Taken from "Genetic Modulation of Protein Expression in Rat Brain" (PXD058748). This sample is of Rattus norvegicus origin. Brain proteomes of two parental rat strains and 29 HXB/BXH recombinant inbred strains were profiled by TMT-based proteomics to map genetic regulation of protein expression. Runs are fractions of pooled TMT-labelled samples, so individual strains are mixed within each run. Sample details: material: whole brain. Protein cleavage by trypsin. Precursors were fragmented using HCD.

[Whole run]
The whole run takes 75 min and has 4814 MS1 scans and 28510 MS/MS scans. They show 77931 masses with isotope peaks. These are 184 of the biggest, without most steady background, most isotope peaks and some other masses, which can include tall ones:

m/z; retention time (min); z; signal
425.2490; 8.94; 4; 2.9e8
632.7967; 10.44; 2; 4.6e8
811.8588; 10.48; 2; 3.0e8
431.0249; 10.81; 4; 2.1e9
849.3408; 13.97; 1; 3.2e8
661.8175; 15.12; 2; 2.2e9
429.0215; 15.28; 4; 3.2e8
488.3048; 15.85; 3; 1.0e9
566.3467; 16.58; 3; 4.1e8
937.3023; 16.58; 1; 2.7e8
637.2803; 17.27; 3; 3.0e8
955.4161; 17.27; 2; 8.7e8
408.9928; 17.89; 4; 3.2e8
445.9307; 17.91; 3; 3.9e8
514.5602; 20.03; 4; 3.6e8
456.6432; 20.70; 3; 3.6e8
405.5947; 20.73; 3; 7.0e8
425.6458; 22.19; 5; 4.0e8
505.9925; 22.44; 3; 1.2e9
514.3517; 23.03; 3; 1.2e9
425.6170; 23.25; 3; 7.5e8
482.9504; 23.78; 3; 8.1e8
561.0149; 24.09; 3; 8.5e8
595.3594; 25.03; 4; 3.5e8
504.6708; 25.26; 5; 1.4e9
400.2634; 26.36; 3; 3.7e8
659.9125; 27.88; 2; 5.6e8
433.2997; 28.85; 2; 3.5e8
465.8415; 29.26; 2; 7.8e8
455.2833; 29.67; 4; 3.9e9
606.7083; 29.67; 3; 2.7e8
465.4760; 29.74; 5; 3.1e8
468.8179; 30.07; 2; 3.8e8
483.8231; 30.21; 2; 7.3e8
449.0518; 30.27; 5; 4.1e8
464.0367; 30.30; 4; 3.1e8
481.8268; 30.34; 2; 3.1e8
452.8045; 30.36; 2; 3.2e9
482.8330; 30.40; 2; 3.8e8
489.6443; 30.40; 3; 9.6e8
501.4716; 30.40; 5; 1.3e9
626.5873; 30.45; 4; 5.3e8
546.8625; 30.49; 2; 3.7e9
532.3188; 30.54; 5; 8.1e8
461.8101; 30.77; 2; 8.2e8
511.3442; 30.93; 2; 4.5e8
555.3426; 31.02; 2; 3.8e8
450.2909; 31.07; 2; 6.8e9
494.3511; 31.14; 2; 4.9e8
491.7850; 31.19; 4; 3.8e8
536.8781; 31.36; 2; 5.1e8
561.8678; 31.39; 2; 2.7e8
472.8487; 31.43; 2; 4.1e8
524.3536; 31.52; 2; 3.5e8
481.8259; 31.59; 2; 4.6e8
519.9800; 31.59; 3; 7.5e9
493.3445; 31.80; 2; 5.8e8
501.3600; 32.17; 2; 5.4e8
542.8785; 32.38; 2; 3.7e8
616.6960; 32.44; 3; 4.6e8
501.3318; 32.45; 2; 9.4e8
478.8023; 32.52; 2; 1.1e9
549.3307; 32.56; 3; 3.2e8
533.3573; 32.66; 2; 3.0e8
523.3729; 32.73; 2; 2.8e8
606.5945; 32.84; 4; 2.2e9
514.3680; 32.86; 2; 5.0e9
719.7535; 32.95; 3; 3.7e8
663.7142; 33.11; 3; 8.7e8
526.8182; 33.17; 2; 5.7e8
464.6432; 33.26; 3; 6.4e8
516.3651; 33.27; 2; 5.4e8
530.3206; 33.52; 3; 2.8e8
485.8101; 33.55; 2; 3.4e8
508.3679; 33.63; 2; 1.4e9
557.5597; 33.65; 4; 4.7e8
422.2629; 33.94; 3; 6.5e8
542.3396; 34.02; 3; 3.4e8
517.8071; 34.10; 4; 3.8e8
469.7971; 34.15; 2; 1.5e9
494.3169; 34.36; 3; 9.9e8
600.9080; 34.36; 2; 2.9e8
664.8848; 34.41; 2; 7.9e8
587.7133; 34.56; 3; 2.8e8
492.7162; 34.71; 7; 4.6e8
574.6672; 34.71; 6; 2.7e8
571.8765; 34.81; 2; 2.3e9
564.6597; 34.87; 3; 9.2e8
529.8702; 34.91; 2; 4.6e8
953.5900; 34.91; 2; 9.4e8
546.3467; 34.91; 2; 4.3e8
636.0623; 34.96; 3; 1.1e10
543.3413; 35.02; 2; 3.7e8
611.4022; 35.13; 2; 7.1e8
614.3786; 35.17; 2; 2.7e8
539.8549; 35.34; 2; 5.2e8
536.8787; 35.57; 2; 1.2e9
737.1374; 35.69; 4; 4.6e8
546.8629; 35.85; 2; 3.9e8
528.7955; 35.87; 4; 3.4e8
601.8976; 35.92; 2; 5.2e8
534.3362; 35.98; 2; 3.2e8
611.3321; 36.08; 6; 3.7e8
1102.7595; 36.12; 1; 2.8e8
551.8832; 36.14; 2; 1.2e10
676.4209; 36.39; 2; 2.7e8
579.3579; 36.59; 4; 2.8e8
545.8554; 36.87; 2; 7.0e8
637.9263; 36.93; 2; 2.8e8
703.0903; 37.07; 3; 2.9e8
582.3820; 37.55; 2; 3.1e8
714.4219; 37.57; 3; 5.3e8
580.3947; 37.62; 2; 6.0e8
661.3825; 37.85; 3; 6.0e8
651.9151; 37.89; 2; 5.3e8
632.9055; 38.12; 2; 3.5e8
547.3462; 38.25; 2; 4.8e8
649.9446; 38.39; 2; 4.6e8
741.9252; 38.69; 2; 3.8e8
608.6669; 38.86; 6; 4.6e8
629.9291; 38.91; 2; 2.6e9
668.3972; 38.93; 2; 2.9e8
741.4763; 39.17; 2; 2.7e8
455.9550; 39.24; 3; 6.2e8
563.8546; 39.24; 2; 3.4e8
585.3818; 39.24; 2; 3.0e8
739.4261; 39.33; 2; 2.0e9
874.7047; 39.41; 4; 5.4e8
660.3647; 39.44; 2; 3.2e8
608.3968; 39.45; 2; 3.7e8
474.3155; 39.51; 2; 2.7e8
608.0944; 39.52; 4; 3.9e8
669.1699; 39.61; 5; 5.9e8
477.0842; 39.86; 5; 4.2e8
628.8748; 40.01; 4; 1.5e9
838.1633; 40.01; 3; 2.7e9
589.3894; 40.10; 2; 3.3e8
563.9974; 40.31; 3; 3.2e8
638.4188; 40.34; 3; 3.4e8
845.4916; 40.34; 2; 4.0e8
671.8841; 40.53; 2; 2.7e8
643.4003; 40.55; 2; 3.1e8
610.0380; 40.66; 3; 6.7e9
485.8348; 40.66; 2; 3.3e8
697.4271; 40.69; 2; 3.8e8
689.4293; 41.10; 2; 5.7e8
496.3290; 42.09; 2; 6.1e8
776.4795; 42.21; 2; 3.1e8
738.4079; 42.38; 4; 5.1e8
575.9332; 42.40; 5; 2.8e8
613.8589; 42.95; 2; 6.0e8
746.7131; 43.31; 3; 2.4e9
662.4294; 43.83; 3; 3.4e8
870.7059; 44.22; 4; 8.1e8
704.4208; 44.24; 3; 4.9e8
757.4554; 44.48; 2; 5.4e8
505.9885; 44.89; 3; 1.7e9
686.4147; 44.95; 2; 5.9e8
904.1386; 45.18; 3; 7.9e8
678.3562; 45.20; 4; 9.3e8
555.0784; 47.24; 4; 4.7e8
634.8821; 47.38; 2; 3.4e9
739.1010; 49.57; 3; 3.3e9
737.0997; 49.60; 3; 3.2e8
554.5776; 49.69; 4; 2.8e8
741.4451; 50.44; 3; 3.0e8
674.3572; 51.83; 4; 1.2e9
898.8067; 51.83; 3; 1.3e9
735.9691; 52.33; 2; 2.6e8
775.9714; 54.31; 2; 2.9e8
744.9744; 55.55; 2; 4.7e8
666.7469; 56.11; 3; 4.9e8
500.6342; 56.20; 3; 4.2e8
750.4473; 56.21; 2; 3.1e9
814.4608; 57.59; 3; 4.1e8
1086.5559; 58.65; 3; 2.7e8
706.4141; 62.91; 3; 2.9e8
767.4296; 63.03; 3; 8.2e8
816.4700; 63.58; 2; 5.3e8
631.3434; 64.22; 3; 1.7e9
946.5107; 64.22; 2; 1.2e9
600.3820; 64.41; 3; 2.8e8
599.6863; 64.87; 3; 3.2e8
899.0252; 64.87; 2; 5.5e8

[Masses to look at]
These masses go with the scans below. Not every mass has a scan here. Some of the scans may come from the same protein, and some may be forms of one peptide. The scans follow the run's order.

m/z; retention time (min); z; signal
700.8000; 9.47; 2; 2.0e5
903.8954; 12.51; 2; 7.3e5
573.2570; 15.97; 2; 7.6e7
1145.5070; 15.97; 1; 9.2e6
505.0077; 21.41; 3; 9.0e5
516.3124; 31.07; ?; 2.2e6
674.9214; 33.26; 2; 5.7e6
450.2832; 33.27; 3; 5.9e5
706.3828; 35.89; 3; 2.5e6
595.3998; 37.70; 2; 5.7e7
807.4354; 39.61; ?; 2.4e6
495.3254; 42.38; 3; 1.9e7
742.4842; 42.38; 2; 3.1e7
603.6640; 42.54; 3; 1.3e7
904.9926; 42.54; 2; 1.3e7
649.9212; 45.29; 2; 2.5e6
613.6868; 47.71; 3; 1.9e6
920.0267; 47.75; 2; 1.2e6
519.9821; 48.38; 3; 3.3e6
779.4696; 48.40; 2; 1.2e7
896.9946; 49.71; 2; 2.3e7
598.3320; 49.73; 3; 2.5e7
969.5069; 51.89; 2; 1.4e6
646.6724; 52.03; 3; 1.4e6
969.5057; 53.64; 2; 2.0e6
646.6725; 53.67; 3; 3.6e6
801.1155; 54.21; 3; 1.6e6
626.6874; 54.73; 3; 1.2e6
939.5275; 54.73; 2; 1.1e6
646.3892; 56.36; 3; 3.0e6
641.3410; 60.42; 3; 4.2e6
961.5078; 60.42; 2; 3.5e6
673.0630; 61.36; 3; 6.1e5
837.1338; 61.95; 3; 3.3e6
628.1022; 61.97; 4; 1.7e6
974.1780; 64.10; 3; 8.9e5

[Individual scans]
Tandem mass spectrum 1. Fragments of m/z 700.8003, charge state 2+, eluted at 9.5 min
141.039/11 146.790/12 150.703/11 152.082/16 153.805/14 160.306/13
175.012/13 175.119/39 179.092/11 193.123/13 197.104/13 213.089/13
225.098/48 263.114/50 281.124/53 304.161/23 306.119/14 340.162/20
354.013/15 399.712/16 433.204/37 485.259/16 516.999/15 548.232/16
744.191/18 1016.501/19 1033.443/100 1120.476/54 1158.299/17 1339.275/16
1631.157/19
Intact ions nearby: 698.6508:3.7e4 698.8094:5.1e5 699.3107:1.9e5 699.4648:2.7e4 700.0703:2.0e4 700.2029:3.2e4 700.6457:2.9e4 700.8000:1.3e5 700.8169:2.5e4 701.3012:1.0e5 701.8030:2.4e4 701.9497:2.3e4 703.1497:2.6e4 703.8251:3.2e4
Sequence: [Acetyl]-THSPATSEDEER (secure)
Source protein: SH3 and multiple ankyrin repeat domains protein 1 (Shank1, Q9WV48)
Ions assigned: 175.119 is y1, 197.104 is internal HS-CO, 225.098 is internal HS, 263.114 is b2-H2O, 281.124 is b2, 304.161 is y2, 340.162 is a3, 433.204 is y3, 548.232 is y4, 1033.443 is y9, 1120.476 is y10

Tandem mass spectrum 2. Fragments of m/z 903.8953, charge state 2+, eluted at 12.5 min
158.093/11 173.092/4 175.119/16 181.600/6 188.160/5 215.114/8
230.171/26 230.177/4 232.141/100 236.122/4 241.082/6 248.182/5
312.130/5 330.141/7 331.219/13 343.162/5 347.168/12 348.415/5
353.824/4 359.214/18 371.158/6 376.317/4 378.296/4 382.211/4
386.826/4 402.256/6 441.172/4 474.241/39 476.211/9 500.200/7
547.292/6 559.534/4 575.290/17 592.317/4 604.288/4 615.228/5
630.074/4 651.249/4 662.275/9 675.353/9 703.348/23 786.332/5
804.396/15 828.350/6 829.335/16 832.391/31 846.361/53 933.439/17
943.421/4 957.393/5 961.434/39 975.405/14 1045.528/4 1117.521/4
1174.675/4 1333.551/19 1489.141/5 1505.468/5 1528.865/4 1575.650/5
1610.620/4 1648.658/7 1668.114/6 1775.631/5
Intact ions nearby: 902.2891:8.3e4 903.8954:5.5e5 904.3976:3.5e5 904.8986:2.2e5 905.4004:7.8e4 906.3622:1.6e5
Sequence: [TMT6plex]-EDTQEEPSGEEDGR (secure)
Source protein: Nuclear protein MDM1 (Mdm1, Q5PQN4)
Ions assigned: 158.093 is y1-NH3, 175.119 is y1, 215.114 is y2-NH3, 230.171 is tag ion, 232.141 is y2, 330.141 is y3-NH3, 331.219 is a1, 347.168 is y3, 359.214 is b1, 371.158 is internal EPSG, 474.241 is b2, 476.211 is y4, 500.200 is internal PSGEE, 547.292 is a3, 575.290 is b3, 615.228 is internal PSGEED, 662.275 is y6, 675.353 is a4, 703.348 is b4, 804.396 is a5, 828.350 is y8-H2O, 829.335 is y8-NH3, 832.391 is b5, 846.361 is y8, 933.439 is a6, 943.421 is b6-H2O, 957.393 is y9-H2O, 961.434 is b6, 975.405 is y9, 1333.551 is y12, 1575.650 is b12

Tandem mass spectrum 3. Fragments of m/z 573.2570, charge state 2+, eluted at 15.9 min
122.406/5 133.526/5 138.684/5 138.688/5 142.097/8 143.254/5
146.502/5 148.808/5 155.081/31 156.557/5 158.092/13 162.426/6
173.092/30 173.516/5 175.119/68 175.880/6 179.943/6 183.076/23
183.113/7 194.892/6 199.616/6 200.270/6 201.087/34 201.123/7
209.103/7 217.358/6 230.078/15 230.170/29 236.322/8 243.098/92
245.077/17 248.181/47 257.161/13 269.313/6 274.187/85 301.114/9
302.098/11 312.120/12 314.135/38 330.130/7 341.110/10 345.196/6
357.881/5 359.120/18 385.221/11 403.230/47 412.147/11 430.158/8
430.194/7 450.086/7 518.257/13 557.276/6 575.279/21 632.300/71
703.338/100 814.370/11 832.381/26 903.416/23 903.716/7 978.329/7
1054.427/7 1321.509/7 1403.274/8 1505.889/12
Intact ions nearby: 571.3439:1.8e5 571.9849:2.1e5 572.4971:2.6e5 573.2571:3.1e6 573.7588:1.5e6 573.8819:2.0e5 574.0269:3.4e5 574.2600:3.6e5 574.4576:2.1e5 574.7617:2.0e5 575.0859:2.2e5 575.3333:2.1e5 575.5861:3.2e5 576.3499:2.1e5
Sequence: [Acetyl]-AEAEAGGDEVR (secure)
Source protein: Glycerol-3-phosphate phosphatase (Pgp, D3ZDK7)
Ions assigned: 158.092 is y1-NH3, 173.092 is internal EA-CO, 175.119 is y1, 183.076 is internal EA-H2O, 201.087 is internal EA, 230.078 is internal GGD, 243.098 is b2, 245.077 is internal DE, 257.161 is y2-NH3, 274.187 is y2, 301.114 is internal AGGD, 302.098 is internal GDE, 312.120 is internal EAE-H2O, 314.135 is b3, 330.130 is internal EAE, 359.120 is internal GGDE, 385.221 is y3-H2O, 403.230 is y3, 518.257 is y4, 575.279 is y5, 632.300 is y6, 703.338 is y7, 814.370 is y8-H2O, 832.381 is y8, 903.416 is y9

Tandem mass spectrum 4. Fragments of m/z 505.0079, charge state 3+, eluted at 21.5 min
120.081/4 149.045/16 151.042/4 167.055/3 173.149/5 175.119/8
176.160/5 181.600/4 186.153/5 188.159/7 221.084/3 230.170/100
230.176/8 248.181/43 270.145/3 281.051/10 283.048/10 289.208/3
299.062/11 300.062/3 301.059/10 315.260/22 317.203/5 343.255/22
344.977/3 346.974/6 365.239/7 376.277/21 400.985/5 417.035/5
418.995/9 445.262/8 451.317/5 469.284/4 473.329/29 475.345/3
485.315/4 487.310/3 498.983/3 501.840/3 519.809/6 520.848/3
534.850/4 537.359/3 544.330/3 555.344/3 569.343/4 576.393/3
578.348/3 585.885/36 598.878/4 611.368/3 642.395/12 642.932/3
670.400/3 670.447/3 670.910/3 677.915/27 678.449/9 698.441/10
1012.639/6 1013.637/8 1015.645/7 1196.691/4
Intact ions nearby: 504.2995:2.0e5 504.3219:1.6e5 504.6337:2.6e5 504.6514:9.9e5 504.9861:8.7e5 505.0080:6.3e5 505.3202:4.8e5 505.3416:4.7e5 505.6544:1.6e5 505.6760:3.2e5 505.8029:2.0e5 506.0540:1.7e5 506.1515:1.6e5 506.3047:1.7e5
Sequence: [TMT6plex]-LPATAK[TMT6plex]PK[TMT6plex] (secure)
Source protein: Stonin-1 (Ston1, F1MAC6)
Ions assigned: 230.170 is tag ion, 270.145 is internal PAT, 315.260 is a1, 343.255 is b1, 376.277 is y1, 451.317 is y4(2+), 473.329 is y2, 501.840 is y5(2+), 520.848 is b6(2+), 537.359 is y6(2+), 585.885 is y7(2+), 698.441 is internal PATAK[TMT6plex]

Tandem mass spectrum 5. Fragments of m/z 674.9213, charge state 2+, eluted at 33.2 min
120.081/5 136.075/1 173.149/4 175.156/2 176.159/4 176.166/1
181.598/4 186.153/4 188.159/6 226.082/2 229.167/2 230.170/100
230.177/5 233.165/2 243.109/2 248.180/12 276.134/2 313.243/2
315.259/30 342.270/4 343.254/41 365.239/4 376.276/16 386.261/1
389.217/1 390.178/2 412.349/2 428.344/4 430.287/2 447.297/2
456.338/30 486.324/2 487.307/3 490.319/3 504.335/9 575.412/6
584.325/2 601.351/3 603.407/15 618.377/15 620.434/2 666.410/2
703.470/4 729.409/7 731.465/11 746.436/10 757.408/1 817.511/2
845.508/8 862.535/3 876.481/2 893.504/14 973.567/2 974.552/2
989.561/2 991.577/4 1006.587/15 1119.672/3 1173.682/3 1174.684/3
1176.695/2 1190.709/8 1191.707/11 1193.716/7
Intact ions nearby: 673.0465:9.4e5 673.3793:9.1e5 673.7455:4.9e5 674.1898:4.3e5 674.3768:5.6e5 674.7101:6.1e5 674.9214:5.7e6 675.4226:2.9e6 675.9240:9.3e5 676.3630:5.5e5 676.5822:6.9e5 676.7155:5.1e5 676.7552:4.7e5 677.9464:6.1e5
Sequence: [TMT6plex]-ILFQNQK[TMT6plex] (secure)
Source protein: LDL receptor related protein 1B (Lrp1b, F1M443)
Ions assigned: 120.081 is imm. F, 230.170 is tag ion, 243.109 is internal QN, 276.134 is internal FQ, 315.259 is a1, 343.254 is b1, 376.276 is y1, 389.217 is internal LFQ, 390.178 is internal FQN, 428.344 is a2, 456.338 is b2, 486.324 is y2-H2O, 487.307 is y2-NH3, 504.335 is y2, 575.412 is a3, 601.351 is y3-NH3, 603.407 is b3, 618.377 is y3, 666.410 is parent-NH3(2+), 703.470 is a4, 729.409 is y4-NH3, 731.465 is b4, 746.436 is y4, 817.511 is a5, 845.508 is b5, 876.481 is y5-NH3, 893.504 is y5, 973.567 is b6, 989.561 is y6-NH3, 1006.587 is y6

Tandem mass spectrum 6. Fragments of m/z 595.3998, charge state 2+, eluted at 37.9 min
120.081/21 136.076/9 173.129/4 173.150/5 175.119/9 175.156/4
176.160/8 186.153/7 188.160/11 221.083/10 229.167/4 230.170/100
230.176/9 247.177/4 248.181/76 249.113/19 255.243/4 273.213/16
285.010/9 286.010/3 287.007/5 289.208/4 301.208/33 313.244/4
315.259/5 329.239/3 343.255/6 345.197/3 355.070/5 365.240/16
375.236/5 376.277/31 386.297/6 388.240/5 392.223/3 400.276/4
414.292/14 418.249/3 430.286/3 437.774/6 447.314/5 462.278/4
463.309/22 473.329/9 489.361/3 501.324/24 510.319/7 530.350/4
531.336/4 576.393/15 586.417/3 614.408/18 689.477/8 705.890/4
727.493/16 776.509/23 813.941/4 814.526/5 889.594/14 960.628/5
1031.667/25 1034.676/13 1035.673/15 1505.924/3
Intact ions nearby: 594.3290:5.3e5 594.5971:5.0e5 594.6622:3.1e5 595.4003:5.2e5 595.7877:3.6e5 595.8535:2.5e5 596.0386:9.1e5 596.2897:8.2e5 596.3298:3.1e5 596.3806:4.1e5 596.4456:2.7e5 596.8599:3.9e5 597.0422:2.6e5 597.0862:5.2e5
Sequence: [TMT6plex]-AISLLSK[TMT6plex] (probable)
Source protein: Damage-control phosphatase ARMT1 (Armt1, Q6AYT5)
Ions assigned: 230.170 is tag ion, 273.213 is a1, 301.208 is b1, 376.277 is y1, 386.297 is a2, 414.292 is b2, 463.309 is y2, 473.329 is a3, 501.324 is b3, 576.393 is y3, 586.417 is a4, 614.408 is b4, 689.477 is y4, 727.493 is b5, 776.509 is y5, 814.526 is b6, 889.594 is y6

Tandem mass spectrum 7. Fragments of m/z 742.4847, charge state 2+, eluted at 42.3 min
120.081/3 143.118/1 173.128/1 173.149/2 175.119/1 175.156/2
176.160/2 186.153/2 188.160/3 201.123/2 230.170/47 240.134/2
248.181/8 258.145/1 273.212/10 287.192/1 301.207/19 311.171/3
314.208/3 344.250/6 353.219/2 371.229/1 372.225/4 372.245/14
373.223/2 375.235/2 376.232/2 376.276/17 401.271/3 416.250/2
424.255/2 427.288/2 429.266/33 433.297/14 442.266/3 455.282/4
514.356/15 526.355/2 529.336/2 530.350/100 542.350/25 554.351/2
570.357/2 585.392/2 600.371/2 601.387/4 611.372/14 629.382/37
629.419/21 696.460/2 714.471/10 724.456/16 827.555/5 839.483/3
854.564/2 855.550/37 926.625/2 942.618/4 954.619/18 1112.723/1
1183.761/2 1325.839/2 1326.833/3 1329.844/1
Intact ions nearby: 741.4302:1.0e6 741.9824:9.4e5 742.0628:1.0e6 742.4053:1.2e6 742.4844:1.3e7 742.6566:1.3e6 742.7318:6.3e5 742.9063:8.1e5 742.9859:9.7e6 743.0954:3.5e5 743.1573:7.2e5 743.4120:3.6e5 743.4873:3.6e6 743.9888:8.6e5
Sequence: [TMT6plex]-AAGISLIVPGK[TMT6plex] (secure)
Source protein: RAP1, GTPase activating protein 1, isoform CRA_a (Rap1gap, A6ITE4)
Ions assigned: 173.128 is internal IS-CO, 201.123 is internal IS, 230.170 is tag ion, 240.134 is internal GIS-H2O, 258.145 is internal GIS, 273.212 is a1, 301.207 is b1, 314.208 is internal ISL, 344.250 is a2, 371.229 is internal GISL, 372.245 is b2, 376.276 is y1, 401.271 is a3, 429.266 is b3, 433.297 is y2, 514.356 is a4, 530.350 is y3, 542.350 is b4, 601.387 is a5, 611.372 is b5-H2O, 629.382 is b5, 629.419 is y4, 724.456 is b6-H2O, 827.555 is a7, 855.550 is b7, 926.625 is a8, 942.618 is y7, 954.619 is b8, 1112.723 is y9, 1183.761 is y10

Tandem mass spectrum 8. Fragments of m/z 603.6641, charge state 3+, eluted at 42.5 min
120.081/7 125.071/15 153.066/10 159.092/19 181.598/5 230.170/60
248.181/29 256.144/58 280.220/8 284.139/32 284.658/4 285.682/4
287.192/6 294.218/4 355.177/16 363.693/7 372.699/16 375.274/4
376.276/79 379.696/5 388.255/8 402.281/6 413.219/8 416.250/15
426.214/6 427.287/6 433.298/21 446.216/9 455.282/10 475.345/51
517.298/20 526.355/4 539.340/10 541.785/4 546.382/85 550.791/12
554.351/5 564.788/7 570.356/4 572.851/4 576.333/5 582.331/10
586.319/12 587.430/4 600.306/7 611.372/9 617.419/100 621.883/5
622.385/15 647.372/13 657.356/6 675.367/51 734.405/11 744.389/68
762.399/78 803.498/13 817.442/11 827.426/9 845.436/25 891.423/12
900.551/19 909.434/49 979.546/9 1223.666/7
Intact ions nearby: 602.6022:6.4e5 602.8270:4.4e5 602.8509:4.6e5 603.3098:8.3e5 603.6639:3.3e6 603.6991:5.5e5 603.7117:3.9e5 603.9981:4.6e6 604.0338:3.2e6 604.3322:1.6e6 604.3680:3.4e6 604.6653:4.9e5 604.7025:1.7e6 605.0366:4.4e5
Sequence: [TMT6plex]-WTSASM[Oxidation]PWAAVK[TMT6plex] (secure)
Source protein: Isoaspartyl peptidase/L-asparaginase (Asrgl1, Q8VI04)
Ions assigned: 159.092 is imm. W, 230.170 is tag ion, 256.144 is internal PW-CO, 284.139 is internal PW, 355.177 is internal PWA, 376.276 is y1, 388.255 is a1, 416.250 is b1, 426.214 is internal PWAA, 475.345 is y2, 517.298 is b2, 546.382 is y3, 576.333 is a3, 582.331 is parent-CH4SO(3+), 586.319 is b3-H2O, 617.419 is y4, 647.372 is a4, 657.356 is b4-H2O, 675.367 is b4, 734.405 is a5, 744.389 is b5-H2O, 762.399 is b5, 803.498 is y5, 845.436 is b6-CH4SO, 891.423 is b6-H2O, 900.551 is y6, 909.434 is b6

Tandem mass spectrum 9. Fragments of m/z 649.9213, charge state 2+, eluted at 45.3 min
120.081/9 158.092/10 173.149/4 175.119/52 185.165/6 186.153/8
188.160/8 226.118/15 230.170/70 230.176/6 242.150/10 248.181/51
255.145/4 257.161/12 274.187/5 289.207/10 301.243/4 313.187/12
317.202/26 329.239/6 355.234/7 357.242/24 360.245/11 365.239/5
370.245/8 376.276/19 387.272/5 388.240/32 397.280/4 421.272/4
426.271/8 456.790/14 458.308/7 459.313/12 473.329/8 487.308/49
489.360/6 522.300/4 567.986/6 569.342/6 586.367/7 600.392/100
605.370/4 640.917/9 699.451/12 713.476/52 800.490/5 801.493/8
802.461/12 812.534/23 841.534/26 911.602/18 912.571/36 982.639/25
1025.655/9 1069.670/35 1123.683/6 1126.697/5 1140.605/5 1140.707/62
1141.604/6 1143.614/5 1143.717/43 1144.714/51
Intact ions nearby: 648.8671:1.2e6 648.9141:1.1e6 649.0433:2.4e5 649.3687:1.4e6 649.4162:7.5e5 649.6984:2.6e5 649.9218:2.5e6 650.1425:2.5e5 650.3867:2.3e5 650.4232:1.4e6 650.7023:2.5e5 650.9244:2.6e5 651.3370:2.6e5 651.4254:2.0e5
Sequence: [TMT6plex]-SAVLIQALVR (secure)
Source protein: Ubiquitin-protein ligase E3B (Ube3b, A6J202)
Ions assigned: 158.092 is y1-NH3, 175.119 is y1, 230.170 is tag ion, 242.150 is internal IQ, 257.161 is y2-NH3, 274.187 is y2, 289.207 is a1, 313.187 is internal IQA, 317.202 is b1, 355.234 is internal LIQ, 360.245 is a2, 370.245 is y3-NH3, 387.272 is y3, 388.240 is b2, 397.280 is internal AVLI, 426.271 is internal LIQA, 458.308 is y4, 459.313 is a3, 487.308 is b3, 569.342 is y5-NH3, 586.367 is y5, 600.392 is b4, 640.917 is parent-H2O(2+), 699.451 is y6, 713.476 is b5, 812.534 is y7, 841.534 is b6, 911.602 is y8, 912.571 is b7, 982.639 is y9, 1025.655 is b8

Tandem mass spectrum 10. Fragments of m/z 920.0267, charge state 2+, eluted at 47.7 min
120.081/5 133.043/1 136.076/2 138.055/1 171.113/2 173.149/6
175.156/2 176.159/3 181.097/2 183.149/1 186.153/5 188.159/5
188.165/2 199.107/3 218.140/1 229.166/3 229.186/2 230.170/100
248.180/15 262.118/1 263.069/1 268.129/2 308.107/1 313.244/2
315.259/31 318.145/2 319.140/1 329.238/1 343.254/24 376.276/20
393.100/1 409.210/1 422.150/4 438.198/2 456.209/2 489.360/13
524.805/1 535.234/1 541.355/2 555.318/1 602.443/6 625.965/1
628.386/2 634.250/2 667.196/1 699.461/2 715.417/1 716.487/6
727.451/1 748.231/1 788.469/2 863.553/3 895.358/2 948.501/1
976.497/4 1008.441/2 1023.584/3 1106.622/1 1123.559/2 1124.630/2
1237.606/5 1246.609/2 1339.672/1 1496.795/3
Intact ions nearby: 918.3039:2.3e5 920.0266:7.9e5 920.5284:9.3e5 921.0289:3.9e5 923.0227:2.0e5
Sequence: [TMT6plex]-LPTSSTC[Carbamidomethyl]FNLLK[TMT6plex] (secure)
Source protein: Ubiquitin-protein ligase E3B (Ube3b, A6J202)
Ions assigned: 120.081 is imm. F, 133.043 is imm. C(cam), 171.113 is internal PT-CO, 181.097 is internal PT-H2O, 199.107 is internal PT, 230.170 is tag ion, 262.118 is internal FN, 308.107 is internal C[Carbamidomethyl]F, 315.259 is a1, 343.254 is b1, 376.276 is y1, 422.150 is internal C[Carbamidomethyl]FN, 489.360 is y2, 535.234 is internal C[Carbamidomethyl]FNL, 541.355 is b3, 602.443 is y3, 628.386 is b4, 634.250 is internal PTSSTC[Carbamidomethyl], 699.461 is y4-NH3, 715.417 is b5, 716.487 is y4, 863.553 is y5, 948.501 is a7, 976.497 is b7, 1023.584 is y6, 1106.622 is y7-H2O, 1123.559 is b8, 1124.630 is y7, 1237.606 is b9, 1496.795 is y11

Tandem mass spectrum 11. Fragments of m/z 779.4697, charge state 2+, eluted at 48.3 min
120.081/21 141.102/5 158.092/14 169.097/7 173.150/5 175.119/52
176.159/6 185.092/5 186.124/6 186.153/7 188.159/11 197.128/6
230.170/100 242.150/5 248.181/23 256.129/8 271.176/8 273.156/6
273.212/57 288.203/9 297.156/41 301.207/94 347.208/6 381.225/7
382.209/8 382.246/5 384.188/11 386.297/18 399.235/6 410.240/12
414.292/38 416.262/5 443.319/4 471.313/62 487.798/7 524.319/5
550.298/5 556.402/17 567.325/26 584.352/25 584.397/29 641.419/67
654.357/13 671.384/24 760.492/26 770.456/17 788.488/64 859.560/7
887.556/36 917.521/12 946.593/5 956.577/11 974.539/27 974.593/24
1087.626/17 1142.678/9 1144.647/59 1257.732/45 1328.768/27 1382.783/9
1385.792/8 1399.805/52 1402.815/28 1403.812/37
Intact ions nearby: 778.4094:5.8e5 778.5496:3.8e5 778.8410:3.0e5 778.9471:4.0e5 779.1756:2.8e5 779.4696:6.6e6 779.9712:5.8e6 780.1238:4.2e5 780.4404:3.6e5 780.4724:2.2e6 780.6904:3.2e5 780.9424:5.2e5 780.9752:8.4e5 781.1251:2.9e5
Sequence: [TMT6plex]-ALGLGFVSPAQLR (secure)
Source protein: ATP synthase mitochondrial F1 complex assembly factor 1 (Predicted), isoform CRA_a (Atpaf1, A6JZ48)
Ions assigned: 120.081 is imm. F, 141.102 is internal PA-CO, 158.092 is y1-NH3, 169.097 is internal PA, 175.119 is y1, 185.092 is internal SP, 230.170 is tag ion, 242.150 is internal QL, 256.129 is internal SPA, 271.176 is y2-NH3, 273.212 is a1, 288.203 is y2, 297.156 is internal PAQ, 301.207 is b1, 384.188 is internal SPAQ, 386.297 is a2, 399.235 is y3-NH3, 410.240 is internal PAQL, 414.292 is b2, 416.262 is y3, 443.319 is a3, 471.313 is b3, 556.402 is a4, 567.325 is y5-NH3, 584.352 is y5, 584.397 is b4, 641.419 is b5, 654.357 is y6-NH3, 671.384 is y6, 760.492 is a6, 770.456 is y7, 788.488 is b6, 859.560 is a7, 887.556 is b7, 917.521 is y8, 946.593 is a8, 956.577 is b8-H2O, 974.539 is y9, 974.593 is b8, 1087.626 is y10, 1142.678 is b10, 1144.647 is y11, 1257.732 is y12

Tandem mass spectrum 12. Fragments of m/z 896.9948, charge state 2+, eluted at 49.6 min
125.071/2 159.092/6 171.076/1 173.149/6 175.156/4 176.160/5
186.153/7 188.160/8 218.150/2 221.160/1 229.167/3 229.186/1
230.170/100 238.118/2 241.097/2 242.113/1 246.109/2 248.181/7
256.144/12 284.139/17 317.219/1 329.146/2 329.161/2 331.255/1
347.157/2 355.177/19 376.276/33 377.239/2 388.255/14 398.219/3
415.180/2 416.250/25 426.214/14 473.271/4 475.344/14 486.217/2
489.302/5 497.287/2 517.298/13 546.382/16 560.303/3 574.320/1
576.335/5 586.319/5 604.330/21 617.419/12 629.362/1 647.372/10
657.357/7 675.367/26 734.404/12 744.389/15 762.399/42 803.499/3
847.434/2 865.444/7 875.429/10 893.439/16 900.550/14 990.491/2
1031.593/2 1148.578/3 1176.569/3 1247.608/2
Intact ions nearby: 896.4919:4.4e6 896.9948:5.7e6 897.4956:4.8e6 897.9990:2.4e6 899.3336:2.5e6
Against scan 8, this peptide measures about 16.00 Da lighter. Recurring here: scan 8's b4, b5, y1, y2, y3, y4, y5 and y6. Moved by the same mass: scan 8's b6 to 893.439.
Sequence: [TMT6plex]-WTSASMPWAAVK[TMT6plex] (secure)
Source protein: Isoaspartyl peptidase/L-asparaginase (Asrgl1, Q8VI04)
Ions assigned: 159.092 is imm. W, 230.170 is tag ion, 246.109 is internal SAS, 256.144 is internal PW-CO, 284.139 is internal PW, 329.161 is internal WAA, 347.157 is internal TSAS, 355.177 is internal PWA, 376.276 is y1, 388.255 is a1, 415.180 is internal MPW, 416.250 is b1, 426.214 is internal PWAA, 475.344 is y2, 486.217 is internal MPWA, 489.302 is a2, 517.298 is b2, 546.382 is y3, 576.335 is a3, 586.319 is b3-H2O, 604.330 is b3, 617.419 is y4, 647.372 is a4, 657.357 is b4-H2O, 675.367 is b4, 734.404 is a5, 744.389 is b5-H2O, 762.399 is b5, 803.499 is y5, 865.444 is a6, 875.429 is b6-H2O, 893.439 is b6, 900.550 is y6, 990.491 is b7, 1031.593 is y7, 1148.578 is a8, 1176.569 is b8, 1247.608 is b9

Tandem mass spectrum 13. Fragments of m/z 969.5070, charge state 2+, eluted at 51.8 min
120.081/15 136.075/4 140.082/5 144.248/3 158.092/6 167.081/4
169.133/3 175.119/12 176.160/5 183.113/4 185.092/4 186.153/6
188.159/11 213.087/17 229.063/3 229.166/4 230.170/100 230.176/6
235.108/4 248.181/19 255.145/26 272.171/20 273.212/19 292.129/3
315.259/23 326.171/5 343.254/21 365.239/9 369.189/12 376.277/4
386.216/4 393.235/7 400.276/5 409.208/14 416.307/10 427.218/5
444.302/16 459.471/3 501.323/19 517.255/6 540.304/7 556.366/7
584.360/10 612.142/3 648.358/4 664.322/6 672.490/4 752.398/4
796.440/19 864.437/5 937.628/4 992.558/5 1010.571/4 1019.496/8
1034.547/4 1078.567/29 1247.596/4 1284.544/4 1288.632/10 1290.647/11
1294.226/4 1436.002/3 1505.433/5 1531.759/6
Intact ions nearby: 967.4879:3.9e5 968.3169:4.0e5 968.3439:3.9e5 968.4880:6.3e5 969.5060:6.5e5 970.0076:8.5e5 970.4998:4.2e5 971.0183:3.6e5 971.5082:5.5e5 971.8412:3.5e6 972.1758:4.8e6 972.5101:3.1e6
Sequence: [TMT6plex]-LTGM[Oxidation]PDLTLSFMNPR (secure)
Source protein: AP-3 complex subunit mu-2 (Ap3m2, P53678)
Ions assigned: 120.081 is imm. F, 158.092 is y1-NH3, 175.119 is y1, 230.170 is tag ion, 255.145 is y2-NH3, 272.171 is y2, 315.259 is a1, 326.171 is internal PDL, 343.254 is b1, 369.189 is y3-NH3, 386.216 is y3, 416.307 is a2, 427.218 is internal PDLT, 444.302 is b2, 501.323 is b3, 517.255 is y4, 540.304 is internal PDLTL, 584.360 is b4-CH4SO, 648.358 is b4, 664.322 is y5, 796.440 is b6-CH4SO, 864.437 is y7, 1010.571 is b8-CH4SO, 1078.567 is y9, 1290.647 is y11, 1531.759 is y14-CH4SO

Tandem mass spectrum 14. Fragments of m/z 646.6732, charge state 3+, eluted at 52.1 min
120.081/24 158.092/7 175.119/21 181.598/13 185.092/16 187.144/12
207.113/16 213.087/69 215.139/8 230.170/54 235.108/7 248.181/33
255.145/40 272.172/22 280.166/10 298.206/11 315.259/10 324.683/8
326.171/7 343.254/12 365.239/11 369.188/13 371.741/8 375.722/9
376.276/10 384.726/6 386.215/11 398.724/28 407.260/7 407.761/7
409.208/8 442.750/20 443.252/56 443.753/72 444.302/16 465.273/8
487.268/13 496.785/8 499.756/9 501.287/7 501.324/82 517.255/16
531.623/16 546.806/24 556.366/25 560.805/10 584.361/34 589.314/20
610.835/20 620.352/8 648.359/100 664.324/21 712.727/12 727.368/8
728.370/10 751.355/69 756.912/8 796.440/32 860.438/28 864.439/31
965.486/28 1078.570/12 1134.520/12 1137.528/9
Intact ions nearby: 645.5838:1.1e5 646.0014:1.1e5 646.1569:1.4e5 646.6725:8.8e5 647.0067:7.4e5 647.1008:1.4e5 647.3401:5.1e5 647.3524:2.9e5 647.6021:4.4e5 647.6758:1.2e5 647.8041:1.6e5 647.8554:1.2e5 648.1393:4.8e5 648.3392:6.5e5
The same neutral mass as scan 13, at another charge and at about the same time. The peaks in common include that scan's b4, y1, y2, y3, y4, y5, y7 and y9.
Sequence: [TMT6plex]-LTGM[Oxidation]PDLTLSFMNPR (secure)
Source protein: AP-3 complex subunit mu-2 (Ap3m2, P53678)
Ions assigned: 120.081 is imm. F, 158.092 is y1-NH3, 175.119 is y1, 185.092 is internal PD-CO, 187.144 is internal LT-CO, 207.113 is internal SF-CO, 213.087 is internal PD, 215.139 is internal LT, 230.170 is tag ion, 235.108 is internal SF, 255.145 is y2-NH3, 272.172 is y2, 315.259 is a1, 326.171 is internal PDL, 343.254 is b1, 369.188 is y3-NH3, 386.215 is y3, 443.252 is internal DLTL, 444.302 is b2, 501.324 is b3, 517.255 is y4, 584.361 is b4-CH4SO, 648.359 is b4, 664.324 is y5, 751.355 is y6, 796.440 is b6-CH4SO, 860.438 is b6, 864.439 is y7, 965.486 is y8, 1078.570 is y9

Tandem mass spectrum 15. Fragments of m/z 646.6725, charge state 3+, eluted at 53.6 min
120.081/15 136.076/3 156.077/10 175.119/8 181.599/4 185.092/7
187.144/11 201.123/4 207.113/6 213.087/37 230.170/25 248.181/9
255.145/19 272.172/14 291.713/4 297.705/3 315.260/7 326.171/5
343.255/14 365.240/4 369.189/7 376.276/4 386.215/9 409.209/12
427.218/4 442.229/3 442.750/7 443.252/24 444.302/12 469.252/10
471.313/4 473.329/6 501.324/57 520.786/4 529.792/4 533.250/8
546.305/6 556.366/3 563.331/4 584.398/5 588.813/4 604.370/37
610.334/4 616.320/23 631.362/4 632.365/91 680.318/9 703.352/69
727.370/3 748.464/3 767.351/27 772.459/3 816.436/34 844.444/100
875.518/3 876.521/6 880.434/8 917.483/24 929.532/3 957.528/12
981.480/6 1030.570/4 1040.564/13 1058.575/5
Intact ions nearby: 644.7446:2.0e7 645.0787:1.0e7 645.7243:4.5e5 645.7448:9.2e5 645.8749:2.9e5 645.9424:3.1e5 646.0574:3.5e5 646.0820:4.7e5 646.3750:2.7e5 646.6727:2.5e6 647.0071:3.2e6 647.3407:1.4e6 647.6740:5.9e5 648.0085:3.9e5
The same precursor as scan 14. A modification may sit on another residue here, which would move the fragments between the two sites. Recurring here: that scan's b1, b2, b3, y1, y2 and y3.
Sequence: [TMT6plex]-LTGMPDLTLSFM[Oxidation]NPR (secure)
Source protein: AP-3 complex subunit mu-2 (Ap3m2, P53678)
Ions assigned: 120.081 is imm. F, 175.119 is y1, 185.092 is internal PD-CO, 201.123 is internal LS, 213.087 is internal PD, 230.170 is tag ion, 255.145 is y2-NH3, 272.172 is y2, 315.260 is a1, 326.171 is internal PDL, 343.255 is b1, 369.189 is y3-NH3, 386.215 is y3, 427.218 is internal PDLT, 443.252 is internal DLTL, 444.302 is b2, 469.252 is y4-CH4SO, 473.329 is a3, 501.324 is b3, 533.250 is y4, 604.370 is a4, 616.320 is y5-CH4SO, 632.365 is b4, 680.318 is y5, 703.352 is y6-CH4SO, 767.351 is y6, 816.436 is y7-CH4SO, 844.444 is b6, 880.434 is y7, 917.483 is y8-CH4SO, 929.532 is a7, 957.528 is b7, 981.480 is y8, 1030.570 is y9-CH4SO, 1040.564 is b8-H2O, 1058.575 is b8

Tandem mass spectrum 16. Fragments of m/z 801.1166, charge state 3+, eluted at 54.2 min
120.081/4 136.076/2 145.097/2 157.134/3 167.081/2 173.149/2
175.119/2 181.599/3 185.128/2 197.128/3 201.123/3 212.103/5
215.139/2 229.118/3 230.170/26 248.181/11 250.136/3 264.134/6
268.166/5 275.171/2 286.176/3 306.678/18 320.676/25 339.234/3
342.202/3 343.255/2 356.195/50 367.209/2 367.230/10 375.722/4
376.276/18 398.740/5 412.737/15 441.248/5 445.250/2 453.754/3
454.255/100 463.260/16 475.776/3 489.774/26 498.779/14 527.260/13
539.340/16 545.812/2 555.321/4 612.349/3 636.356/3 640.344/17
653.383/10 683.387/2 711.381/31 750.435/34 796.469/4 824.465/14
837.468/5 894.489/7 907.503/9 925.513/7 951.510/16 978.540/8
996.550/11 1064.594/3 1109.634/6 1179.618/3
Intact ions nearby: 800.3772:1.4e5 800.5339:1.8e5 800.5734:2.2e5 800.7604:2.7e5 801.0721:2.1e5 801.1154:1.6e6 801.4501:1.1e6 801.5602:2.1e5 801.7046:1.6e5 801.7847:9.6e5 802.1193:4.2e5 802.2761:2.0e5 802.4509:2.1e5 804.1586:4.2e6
Sequence: [TMT6plex]-HC[Carbamidomethyl]LALTALLDLGGSPNYK[TMT6plex] (secure)
Source protein: SH3 and multiple ankyrin repeat domains protein 1 (Shank1, Q9WV48)
Ions assigned: 136.076 is imm. Y, 157.134 is internal LA-CO, 185.128 is internal LA, 197.128 is internal LT-H2O, 201.123 is internal LD-CO, 212.103 is internal PN, 215.139 is internal LT, 229.118 is internal LD, 230.170 is tag ion, 264.134 is b2(2+), 268.166 is internal ALT-H2O, 286.176 is internal ALT, 320.676 is b3(2+), 339.234 is a1, 342.202 is internal LLD, 356.195 is b4(2+), 367.209 is y4-NH3(2+), 367.230 is b1, 375.722 is y4(2+), 376.276 is y1, 412.737 is b5(2+), 454.255 is b6-H2O(2+), 463.260 is b6(2+), 489.774 is b7-H2O(2+), 498.779 is b7(2+), 527.260 is b2, 539.340 is y2, 555.321 is b8(2+), 612.349 is a3, 636.356 is y3-NH3, 640.344 is b3, 653.383 is y3, 683.387 is a4, 711.381 is b4, 750.435 is y4, 796.469 is a5, 824.465 is b5, 837.468 is y5, 894.489 is y6, 907.503 is b6-H2O, 925.513 is b6, 951.510 is y7, 978.540 is b7-H2O, 996.550 is b7, 1064.594 is y8, 1109.634 is b8, 1179.618 is y9

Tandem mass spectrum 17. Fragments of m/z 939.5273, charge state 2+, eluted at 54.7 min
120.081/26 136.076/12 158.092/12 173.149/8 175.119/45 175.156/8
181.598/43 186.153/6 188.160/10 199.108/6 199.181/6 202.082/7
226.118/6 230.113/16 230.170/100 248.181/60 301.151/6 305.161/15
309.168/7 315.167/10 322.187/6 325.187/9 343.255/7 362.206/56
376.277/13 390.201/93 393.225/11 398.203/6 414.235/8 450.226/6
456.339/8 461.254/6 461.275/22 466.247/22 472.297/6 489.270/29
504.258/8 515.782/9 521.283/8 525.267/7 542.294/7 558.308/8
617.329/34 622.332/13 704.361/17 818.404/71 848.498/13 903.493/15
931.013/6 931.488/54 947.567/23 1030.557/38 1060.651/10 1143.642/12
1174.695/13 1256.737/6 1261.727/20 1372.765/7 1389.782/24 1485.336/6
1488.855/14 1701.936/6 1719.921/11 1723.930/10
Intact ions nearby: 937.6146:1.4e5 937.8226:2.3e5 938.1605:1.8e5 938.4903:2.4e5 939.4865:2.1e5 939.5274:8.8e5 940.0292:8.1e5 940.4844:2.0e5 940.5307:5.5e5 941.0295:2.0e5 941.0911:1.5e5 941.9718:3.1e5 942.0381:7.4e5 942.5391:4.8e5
Sequence: [TMT6plex]-C[Carbamidomethyl]VQSNIVLLTQAFR (secure)
Source protein: Glutaminase kidney isoform, mitochondrial (Gls, P13264)
Ions assigned: 120.081 is imm. F, 158.092 is y1-NH3, 175.119 is y1, 202.082 is internal SN, 230.113 is internal TQ, 230.170 is tag ion, 301.151 is internal TQA, 305.161 is y2-NH3, 315.167 is internal VQS, 322.187 is y2, 362.206 is a1, 390.201 is b1, 393.225 is y3, 414.235 is internal SNIV, 461.275 is a2, 489.270 is b2, 504.258 is y4-NH3, 521.283 is y4, 617.329 is b3, 622.332 is y5, 704.361 is b4, 818.404 is b5, 848.498 is y7, 903.493 is a6, 931.013 is parent-NH3(2+), 931.488 is b6, 947.567 is y8, 1030.557 is b7, 1060.651 is y9, 1143.642 is b8, 1174.695 is y10, 1261.727 is y11, 1372.765 is y12-NH3, 1389.782 is y12, 1488.855 is y13

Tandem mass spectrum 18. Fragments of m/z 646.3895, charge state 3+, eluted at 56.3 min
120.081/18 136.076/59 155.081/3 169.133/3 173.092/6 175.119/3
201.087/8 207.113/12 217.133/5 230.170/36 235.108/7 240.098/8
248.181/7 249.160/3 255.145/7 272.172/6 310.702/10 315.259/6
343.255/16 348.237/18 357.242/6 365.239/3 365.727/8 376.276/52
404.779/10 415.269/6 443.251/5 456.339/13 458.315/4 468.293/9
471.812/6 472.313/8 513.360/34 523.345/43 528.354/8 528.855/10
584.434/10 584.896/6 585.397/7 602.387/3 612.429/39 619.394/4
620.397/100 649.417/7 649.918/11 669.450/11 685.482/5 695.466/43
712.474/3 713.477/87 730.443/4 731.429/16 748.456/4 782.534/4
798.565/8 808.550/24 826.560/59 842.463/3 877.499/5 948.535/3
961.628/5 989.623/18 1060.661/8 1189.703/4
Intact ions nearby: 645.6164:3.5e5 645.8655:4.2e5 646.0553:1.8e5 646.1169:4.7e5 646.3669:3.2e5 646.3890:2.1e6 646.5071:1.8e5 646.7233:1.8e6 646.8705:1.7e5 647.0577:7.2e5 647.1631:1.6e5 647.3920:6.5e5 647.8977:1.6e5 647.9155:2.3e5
Sequence: [TMT6plex]-LLGVTLYAEQPFK[TMT6plex] (secure)
Source protein: Mitochondrial intermediate peptidase (Mipep, Q01992)
Ions assigned: 120.081 is imm. F, 136.076 is imm. Y, 173.092 is internal AE-CO, 201.087 is internal AE, 207.113 is internal YA-CO, 230.170 is tag ion, 235.108 is internal YA, 310.702 is y3(2+), 315.259 is a1, 343.255 is b1, 376.276 is y1, 456.339 is b2, 513.360 is b3, 523.345 is y2, 584.434 is a4, 602.387 is y3-H2O, 612.429 is b4, 620.397 is y3, 685.482 is a5, 695.466 is b5-H2O, 713.477 is b5, 730.443 is y4-H2O, 731.429 is y4-NH3, 748.456 is y4, 798.565 is a6, 808.550 is b6-H2O, 826.560 is b6, 877.499 is y5, 948.535 is y6, 961.628 is a7, 989.623 is b7, 1060.661 is b8, 1189.703 is b9

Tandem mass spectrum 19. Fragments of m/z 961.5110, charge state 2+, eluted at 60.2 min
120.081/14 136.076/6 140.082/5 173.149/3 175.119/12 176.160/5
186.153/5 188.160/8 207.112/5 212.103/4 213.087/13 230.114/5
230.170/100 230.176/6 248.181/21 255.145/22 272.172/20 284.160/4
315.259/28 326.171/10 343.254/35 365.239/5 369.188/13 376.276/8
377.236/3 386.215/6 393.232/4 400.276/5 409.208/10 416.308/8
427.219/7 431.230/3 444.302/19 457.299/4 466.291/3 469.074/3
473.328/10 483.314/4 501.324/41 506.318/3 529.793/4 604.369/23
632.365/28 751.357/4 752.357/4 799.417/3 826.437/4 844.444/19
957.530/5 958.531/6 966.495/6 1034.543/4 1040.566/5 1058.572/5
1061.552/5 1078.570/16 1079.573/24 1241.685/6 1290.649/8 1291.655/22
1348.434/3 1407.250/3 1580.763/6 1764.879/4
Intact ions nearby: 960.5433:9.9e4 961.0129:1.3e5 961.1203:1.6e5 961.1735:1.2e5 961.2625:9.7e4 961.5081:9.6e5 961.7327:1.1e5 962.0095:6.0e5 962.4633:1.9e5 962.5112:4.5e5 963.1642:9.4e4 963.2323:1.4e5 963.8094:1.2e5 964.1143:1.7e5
Compared with scan 15, the neutral mass is about 15.99 Da lighter. Shared peaks include scan 15's b3, b4, b6, b7, b8, y1, y2 and y3. Shifted by that mass: that scan's y6 to 751.357.
Sequence: [TMT6plex]-LTGMPDLTLSFMNPR (secure)
Source protein: AP-3 complex subunit mu-2 (Ap3m2, P53678)
Ions assigned: 120.081 is imm. F, 175.119 is y1, 212.103 is internal NP, 213.087 is internal PD, 230.170 is tag ion, 255.145 is y2-NH3, 272.172 is y2, 315.259 is a1, 326.171 is internal PDL, 343.254 is b1, 369.188 is y3-NH3, 386.215 is y3, 416.308 is a2, 427.219 is internal PDLT, 444.302 is b2, 473.328 is a3, 483.314 is b3-H2O, 501.324 is b3, 604.369 is a4, 632.365 is b4, 751.357 is y6, 826.437 is b6-H2O, 844.444 is b6, 957.530 is b7, 1040.566 is b8-H2O, 1058.572 is b8, 1061.552 is y9-NH3, 1078.570 is y9, 1290.649 is y11

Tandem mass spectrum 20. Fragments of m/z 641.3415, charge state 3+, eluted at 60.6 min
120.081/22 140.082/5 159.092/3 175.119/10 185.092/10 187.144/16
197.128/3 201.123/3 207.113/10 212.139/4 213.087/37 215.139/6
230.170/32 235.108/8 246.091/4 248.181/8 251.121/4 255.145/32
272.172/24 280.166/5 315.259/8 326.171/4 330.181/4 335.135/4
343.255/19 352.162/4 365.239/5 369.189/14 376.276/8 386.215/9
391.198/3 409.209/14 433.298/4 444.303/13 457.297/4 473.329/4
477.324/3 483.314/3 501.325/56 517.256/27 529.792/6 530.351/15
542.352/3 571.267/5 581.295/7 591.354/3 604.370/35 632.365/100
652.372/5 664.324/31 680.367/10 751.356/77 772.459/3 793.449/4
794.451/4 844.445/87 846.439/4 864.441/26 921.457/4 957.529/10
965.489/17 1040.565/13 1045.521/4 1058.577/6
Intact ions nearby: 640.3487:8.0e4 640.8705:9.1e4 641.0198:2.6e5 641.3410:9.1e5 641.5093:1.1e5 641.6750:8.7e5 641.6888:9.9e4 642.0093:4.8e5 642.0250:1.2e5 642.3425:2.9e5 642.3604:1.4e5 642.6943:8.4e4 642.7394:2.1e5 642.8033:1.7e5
The same neutral mass as scan 19, in a different charge state and at about the same time. Shared peaks include scan 19's b4, b6, b7, b8, y1, y2, y3 and y6.
Sequence: [TMT6plex]-LTGMPDLTLSFMNPR (secure)
Source protein: AP-3 complex subunit mu-2 (Ap3m2, P53678)
Ions assigned: 120.081 is imm. F, 175.119 is y1, 185.092 is internal PD-CO, 187.144 is internal LT-CO, 197.128 is internal LT-H2O, 201.123 is internal LS, 207.113 is internal SF-CO, 213.087 is internal PD, 215.139 is internal LT, 230.170 is tag ion, 235.108 is internal SF, 246.091 is internal MN, 255.145 is y2-NH3, 272.172 is y2, 315.259 is a1, 326.171 is internal PDL, 343.255 is b1, 369.189 is y3-NH3, 386.215 is y3, 444.303 is b2, 473.329 is a3, 483.314 is b3-H2O, 501.325 is b3, 517.256 is y4, 604.370 is a4, 632.365 is b4, 664.324 is y5, 751.356 is y6, 844.445 is b6, 864.441 is y7, 957.529 is b7, 965.489 is y8, 1040.565 is b8-H2O, 1058.577 is b8

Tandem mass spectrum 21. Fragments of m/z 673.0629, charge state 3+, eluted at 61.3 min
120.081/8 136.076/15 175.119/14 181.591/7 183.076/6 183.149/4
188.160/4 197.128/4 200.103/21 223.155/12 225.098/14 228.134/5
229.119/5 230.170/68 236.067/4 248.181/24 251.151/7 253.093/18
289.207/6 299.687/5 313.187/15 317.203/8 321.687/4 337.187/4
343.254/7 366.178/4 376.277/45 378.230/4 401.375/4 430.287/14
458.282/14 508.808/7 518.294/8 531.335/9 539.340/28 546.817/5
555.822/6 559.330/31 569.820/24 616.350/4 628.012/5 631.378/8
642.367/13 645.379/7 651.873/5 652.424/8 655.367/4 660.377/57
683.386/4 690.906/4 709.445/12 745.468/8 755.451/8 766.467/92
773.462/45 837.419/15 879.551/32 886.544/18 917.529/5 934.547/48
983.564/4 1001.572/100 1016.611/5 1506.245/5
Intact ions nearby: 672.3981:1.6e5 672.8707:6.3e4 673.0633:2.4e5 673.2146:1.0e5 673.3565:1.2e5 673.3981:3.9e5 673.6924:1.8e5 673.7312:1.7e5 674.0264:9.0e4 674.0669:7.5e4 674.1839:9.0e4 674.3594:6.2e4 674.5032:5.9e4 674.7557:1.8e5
Sequence: [TMT6plex]-SLETLLDHLGGLYK[TMT6plex] (secure)
Source protein: Mediator of RNA polymerase II transcription subunit 23 (Med23, Q5EB59)
Ions assigned: 136.076 is imm. Y, 223.155 is internal HL-CO, 225.098 is internal DH-CO, 228.134 is internal LGG, 229.119 is internal LD, 230.170 is tag ion, 251.151 is internal HL, 253.093 is internal DH, 289.207 is a1, 317.203 is b1, 366.178 is internal LDH, 376.277 is y1, 430.287 is b2, 508.808 is y7(2+), 531.335 is a3, 539.340 is y2, 559.330 is b3, 569.820 is b8(2+), 642.367 is b4-H2O, 652.424 is y3, 660.377 is b4, 683.386 is b11(2+), 709.445 is y4, 745.468 is a5, 755.451 is b5-H2O, 766.467 is y5, 773.462 is b5, 879.551 is y6, 886.544 is b6, 983.564 is b7-H2O, 1001.572 is b7, 1016.611 is y7

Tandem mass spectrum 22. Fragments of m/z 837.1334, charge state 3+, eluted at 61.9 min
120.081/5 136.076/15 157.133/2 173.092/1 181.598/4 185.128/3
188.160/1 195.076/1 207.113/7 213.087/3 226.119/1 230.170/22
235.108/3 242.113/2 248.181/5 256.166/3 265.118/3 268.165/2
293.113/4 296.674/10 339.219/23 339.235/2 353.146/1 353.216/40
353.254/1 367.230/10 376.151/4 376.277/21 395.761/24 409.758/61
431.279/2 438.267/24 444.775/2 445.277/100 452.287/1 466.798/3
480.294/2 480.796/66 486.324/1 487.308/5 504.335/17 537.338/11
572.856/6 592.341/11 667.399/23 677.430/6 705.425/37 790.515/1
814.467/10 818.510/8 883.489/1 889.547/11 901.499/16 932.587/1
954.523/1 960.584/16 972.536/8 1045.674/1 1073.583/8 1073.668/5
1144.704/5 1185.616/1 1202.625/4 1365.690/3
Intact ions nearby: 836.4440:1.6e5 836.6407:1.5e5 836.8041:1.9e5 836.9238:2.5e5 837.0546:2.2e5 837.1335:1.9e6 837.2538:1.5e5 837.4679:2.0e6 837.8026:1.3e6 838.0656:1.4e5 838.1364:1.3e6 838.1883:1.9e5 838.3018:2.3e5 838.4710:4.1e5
Sequence: [TMT6plex]-HAPGLIAALAYETASFYQK[TMT6plex] (secure)
Source protein: BRO1 domain-containing protein BROX (Brox, Q4V8K5)
Ions assigned: 120.081 is imm. F, 136.076 is imm. Y, 157.133 is internal IA-CO, 173.092 is internal TA, 185.128 is internal IA, 207.113 is internal AY-CO, 226.119 is internal APG, 230.170 is tag ion, 235.108 is internal AY, 256.166 is internal IAA, 265.118 is internal YE-CO, 268.165 is b3(2+), 293.113 is internal YE, 296.674 is b4(2+), 339.235 is a1, 353.216 is b5(2+), 367.230 is b1, 376.277 is y1, 409.758 is b6(2+), 438.267 is b2, 445.277 is b7(2+), 452.287 is internal PGLIA, 480.796 is b8(2+), 486.324 is y2-H2O, 487.308 is y2-NH3, 504.335 is y2, 537.338 is b9(2+), 572.856 is b10(2+), 592.341 is b4, 667.399 is y3, 677.430 is a5, 705.425 is b5, 790.515 is a6, 814.467 is y4, 818.510 is b6, 883.489 is y5-H2O, 889.547 is b7, 901.499 is y5, 932.587 is a8, 954.523 is y6-H2O, 960.584 is b8, 972.536 is y6, 1045.674 is a9, 1073.583 is y7, 1073.668 is b9, 1144.704 is b10, 1202.625 is y8, 1365.690 is y9

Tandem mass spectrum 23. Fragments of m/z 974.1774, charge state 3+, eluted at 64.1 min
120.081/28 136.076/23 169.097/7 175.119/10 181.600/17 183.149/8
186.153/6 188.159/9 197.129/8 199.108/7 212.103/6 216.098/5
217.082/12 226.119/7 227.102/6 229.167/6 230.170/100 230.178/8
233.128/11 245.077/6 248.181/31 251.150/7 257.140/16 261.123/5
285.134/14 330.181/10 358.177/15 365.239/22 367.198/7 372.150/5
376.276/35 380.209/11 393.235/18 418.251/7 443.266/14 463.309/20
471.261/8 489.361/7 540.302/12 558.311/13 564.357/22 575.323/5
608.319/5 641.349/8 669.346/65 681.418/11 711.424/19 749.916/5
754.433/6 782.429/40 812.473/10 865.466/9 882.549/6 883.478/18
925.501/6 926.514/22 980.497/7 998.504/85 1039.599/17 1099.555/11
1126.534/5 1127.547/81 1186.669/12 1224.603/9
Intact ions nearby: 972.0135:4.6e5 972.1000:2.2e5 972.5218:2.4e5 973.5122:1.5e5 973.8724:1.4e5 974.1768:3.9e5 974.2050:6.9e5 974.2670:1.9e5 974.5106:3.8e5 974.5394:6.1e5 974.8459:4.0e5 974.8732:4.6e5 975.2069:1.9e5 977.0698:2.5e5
Sequence: [TMT6plex]-YFEITDEPPYIHFLNTFTSK[TMT6plex] (secure)
Source protein: Coronin-1B (Coro1b, O89046)
Ions assigned: 120.081 is imm. F, 136.076 is imm. Y, 199.108 is internal EP-CO, 216.098 is internal NT, 217.082 is internal TD, 227.102 is internal EP, 230.170 is tag ion, 233.128 is internal PY-CO, 245.077 is internal DE, 251.150 is internal IH, 257.140 is internal HF-CO, 261.123 is internal PY, 285.134 is internal HF, 358.177 is internal PPY, 365.239 is a1, 376.276 is y1, 393.235 is b1, 463.309 is y2, 471.261 is internal PPYI, 540.302 is b2, 564.357 is y3, 608.319 is internal PPYIH, 641.349 is a3, 669.346 is b3, 711.424 is y4, 754.433 is a4, 782.429 is b4, 812.473 is y5, 865.466 is b5-H2O, 883.478 is b5, 926.514 is y6, 980.497 is b6-H2O, 998.504 is b6, 1039.599 is y7, 1099.555 is a7, 1127.547 is b7, 1186.669 is y8, 1224.603 is b8

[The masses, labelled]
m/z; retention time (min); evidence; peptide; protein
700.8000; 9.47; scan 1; [Acetyl]-THSPATSEDEER; Shank1
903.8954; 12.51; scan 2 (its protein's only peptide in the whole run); [TMT6plex]-EDTQEEPSGEEDGR; Mdm1 (rests on one peptide)
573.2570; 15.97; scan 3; [Acetyl]-AEAEAGGDEVR; Pgp
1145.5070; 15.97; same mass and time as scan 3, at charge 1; [Acetyl]-AEAEAGGDEVR; Pgp
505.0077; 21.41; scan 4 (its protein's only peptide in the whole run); [TMT6plex]-LPATAK[TMT6plex]PK[TMT6plex]; Ston1 (rests on one peptide)
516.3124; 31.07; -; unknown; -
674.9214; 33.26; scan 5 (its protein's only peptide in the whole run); [TMT6plex]-ILFQNQK[TMT6plex]; Lrp1b (rests on one peptide)
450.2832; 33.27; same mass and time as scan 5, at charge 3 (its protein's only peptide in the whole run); [TMT6plex]-ILFQNQK[TMT6plex]; Lrp1b (rests on one peptide)
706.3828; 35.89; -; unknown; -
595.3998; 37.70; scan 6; [TMT6plex]-AISLLSK[TMT6plex]; Armt1
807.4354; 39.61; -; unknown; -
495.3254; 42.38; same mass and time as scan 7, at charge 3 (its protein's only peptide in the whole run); [TMT6plex]-AAGISLIVPGK[TMT6plex]; Rap1gap (rests on one peptide)
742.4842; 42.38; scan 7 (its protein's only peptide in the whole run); [TMT6plex]-AAGISLIVPGK[TMT6plex]; Rap1gap (rests on one peptide)
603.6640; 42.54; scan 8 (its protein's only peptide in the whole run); [TMT6plex]-WTSASM[Oxidation]PWAAVK[TMT6plex]; Asrgl1 (rests on one peptide)
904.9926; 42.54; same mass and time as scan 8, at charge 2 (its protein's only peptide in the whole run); [TMT6plex]-WTSASM[Oxidation]PWAAVK[TMT6plex]; Asrgl1 (rests on one peptide)
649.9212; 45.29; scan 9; [TMT6plex]-SAVLIQALVR; Ube3b
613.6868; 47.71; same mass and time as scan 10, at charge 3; [TMT6plex]-LPTSSTC[Carbamidomethyl]FNLLK[TMT6plex]; Ube3b
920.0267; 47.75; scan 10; [TMT6plex]-LPTSSTC[Carbamidomethyl]FNLLK[TMT6plex]; Ube3b
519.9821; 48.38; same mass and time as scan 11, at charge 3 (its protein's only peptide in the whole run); [TMT6plex]-ALGLGFVSPAQLR; Atpaf1 (rests on one peptide)
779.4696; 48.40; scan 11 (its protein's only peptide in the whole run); [TMT6plex]-ALGLGFVSPAQLR; Atpaf1 (rests on one peptide)
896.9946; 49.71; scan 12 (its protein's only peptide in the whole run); [TMT6plex]-WTSASMPWAAVK[TMT6plex]; Asrgl1 (rests on one peptide)
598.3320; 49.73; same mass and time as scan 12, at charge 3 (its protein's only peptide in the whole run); [TMT6plex]-WTSASMPWAAVK[TMT6plex]; Asrgl1 (rests on one peptide)
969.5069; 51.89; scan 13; [TMT6plex]-LTGM[Oxidation]PDLTLSFMNPR; Ap3m2
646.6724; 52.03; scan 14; [TMT6plex]-LTGM[Oxidation]PDLTLSFMNPR; Ap3m2
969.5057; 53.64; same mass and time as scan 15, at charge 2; [TMT6plex]-LTGMPDLTLSFM[Oxidation]NPR; Ap3m2
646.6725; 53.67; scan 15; [TMT6plex]-LTGMPDLTLSFM[Oxidation]NPR; Ap3m2
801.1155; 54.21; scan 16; [TMT6plex]-HC[Carbamidomethyl]LALTALLDLGGSPNYK[TMT6plex]; Shank1
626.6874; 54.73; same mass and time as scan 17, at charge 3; [TMT6plex]-C[Carbamidomethyl]VQSNIVLLTQAFR; Gls
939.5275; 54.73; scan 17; [TMT6plex]-C[Carbamidomethyl]VQSNIVLLTQAFR; Gls
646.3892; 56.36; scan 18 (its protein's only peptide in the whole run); [TMT6plex]-LLGVTLYAEQPFK[TMT6plex]; Mipep (rests on one peptide)
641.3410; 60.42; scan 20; [TMT6plex]-LTGMPDLTLSFMNPR; Ap3m2
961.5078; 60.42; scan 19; [TMT6plex]-LTGMPDLTLSFMNPR; Ap3m2
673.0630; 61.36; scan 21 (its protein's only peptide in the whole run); [TMT6plex]-SLETLLDHLGGLYK[TMT6plex]; Med23 (rests on one peptide)
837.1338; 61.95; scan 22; [TMT6plex]-HAPGLIAALAYETASFYQK[TMT6plex]; Brox
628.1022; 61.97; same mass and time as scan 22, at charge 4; [TMT6plex]-HAPGLIAALAYETASFYQK[TMT6plex]; Brox
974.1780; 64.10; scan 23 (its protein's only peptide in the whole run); [TMT6plex]-YFEITDEPPYIHFLNTFTSK[TMT6plex]; Coro1b (rests on one peptide)

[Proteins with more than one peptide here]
- Scans 1 and 16: 2 peptides of SH3 and multiple ankyrin repeat domains protein 1 (Shank1, Q9WV48). These scans cover residues 2-13 and 259-276 of its 2167 residues.
- Scans 9 and 10: 2 peptides of Ubiquitin-protein ligase E3B (Ube3b, A6J202). These scans cover residues 32-41 and 1032-1043 of its 1070 residues.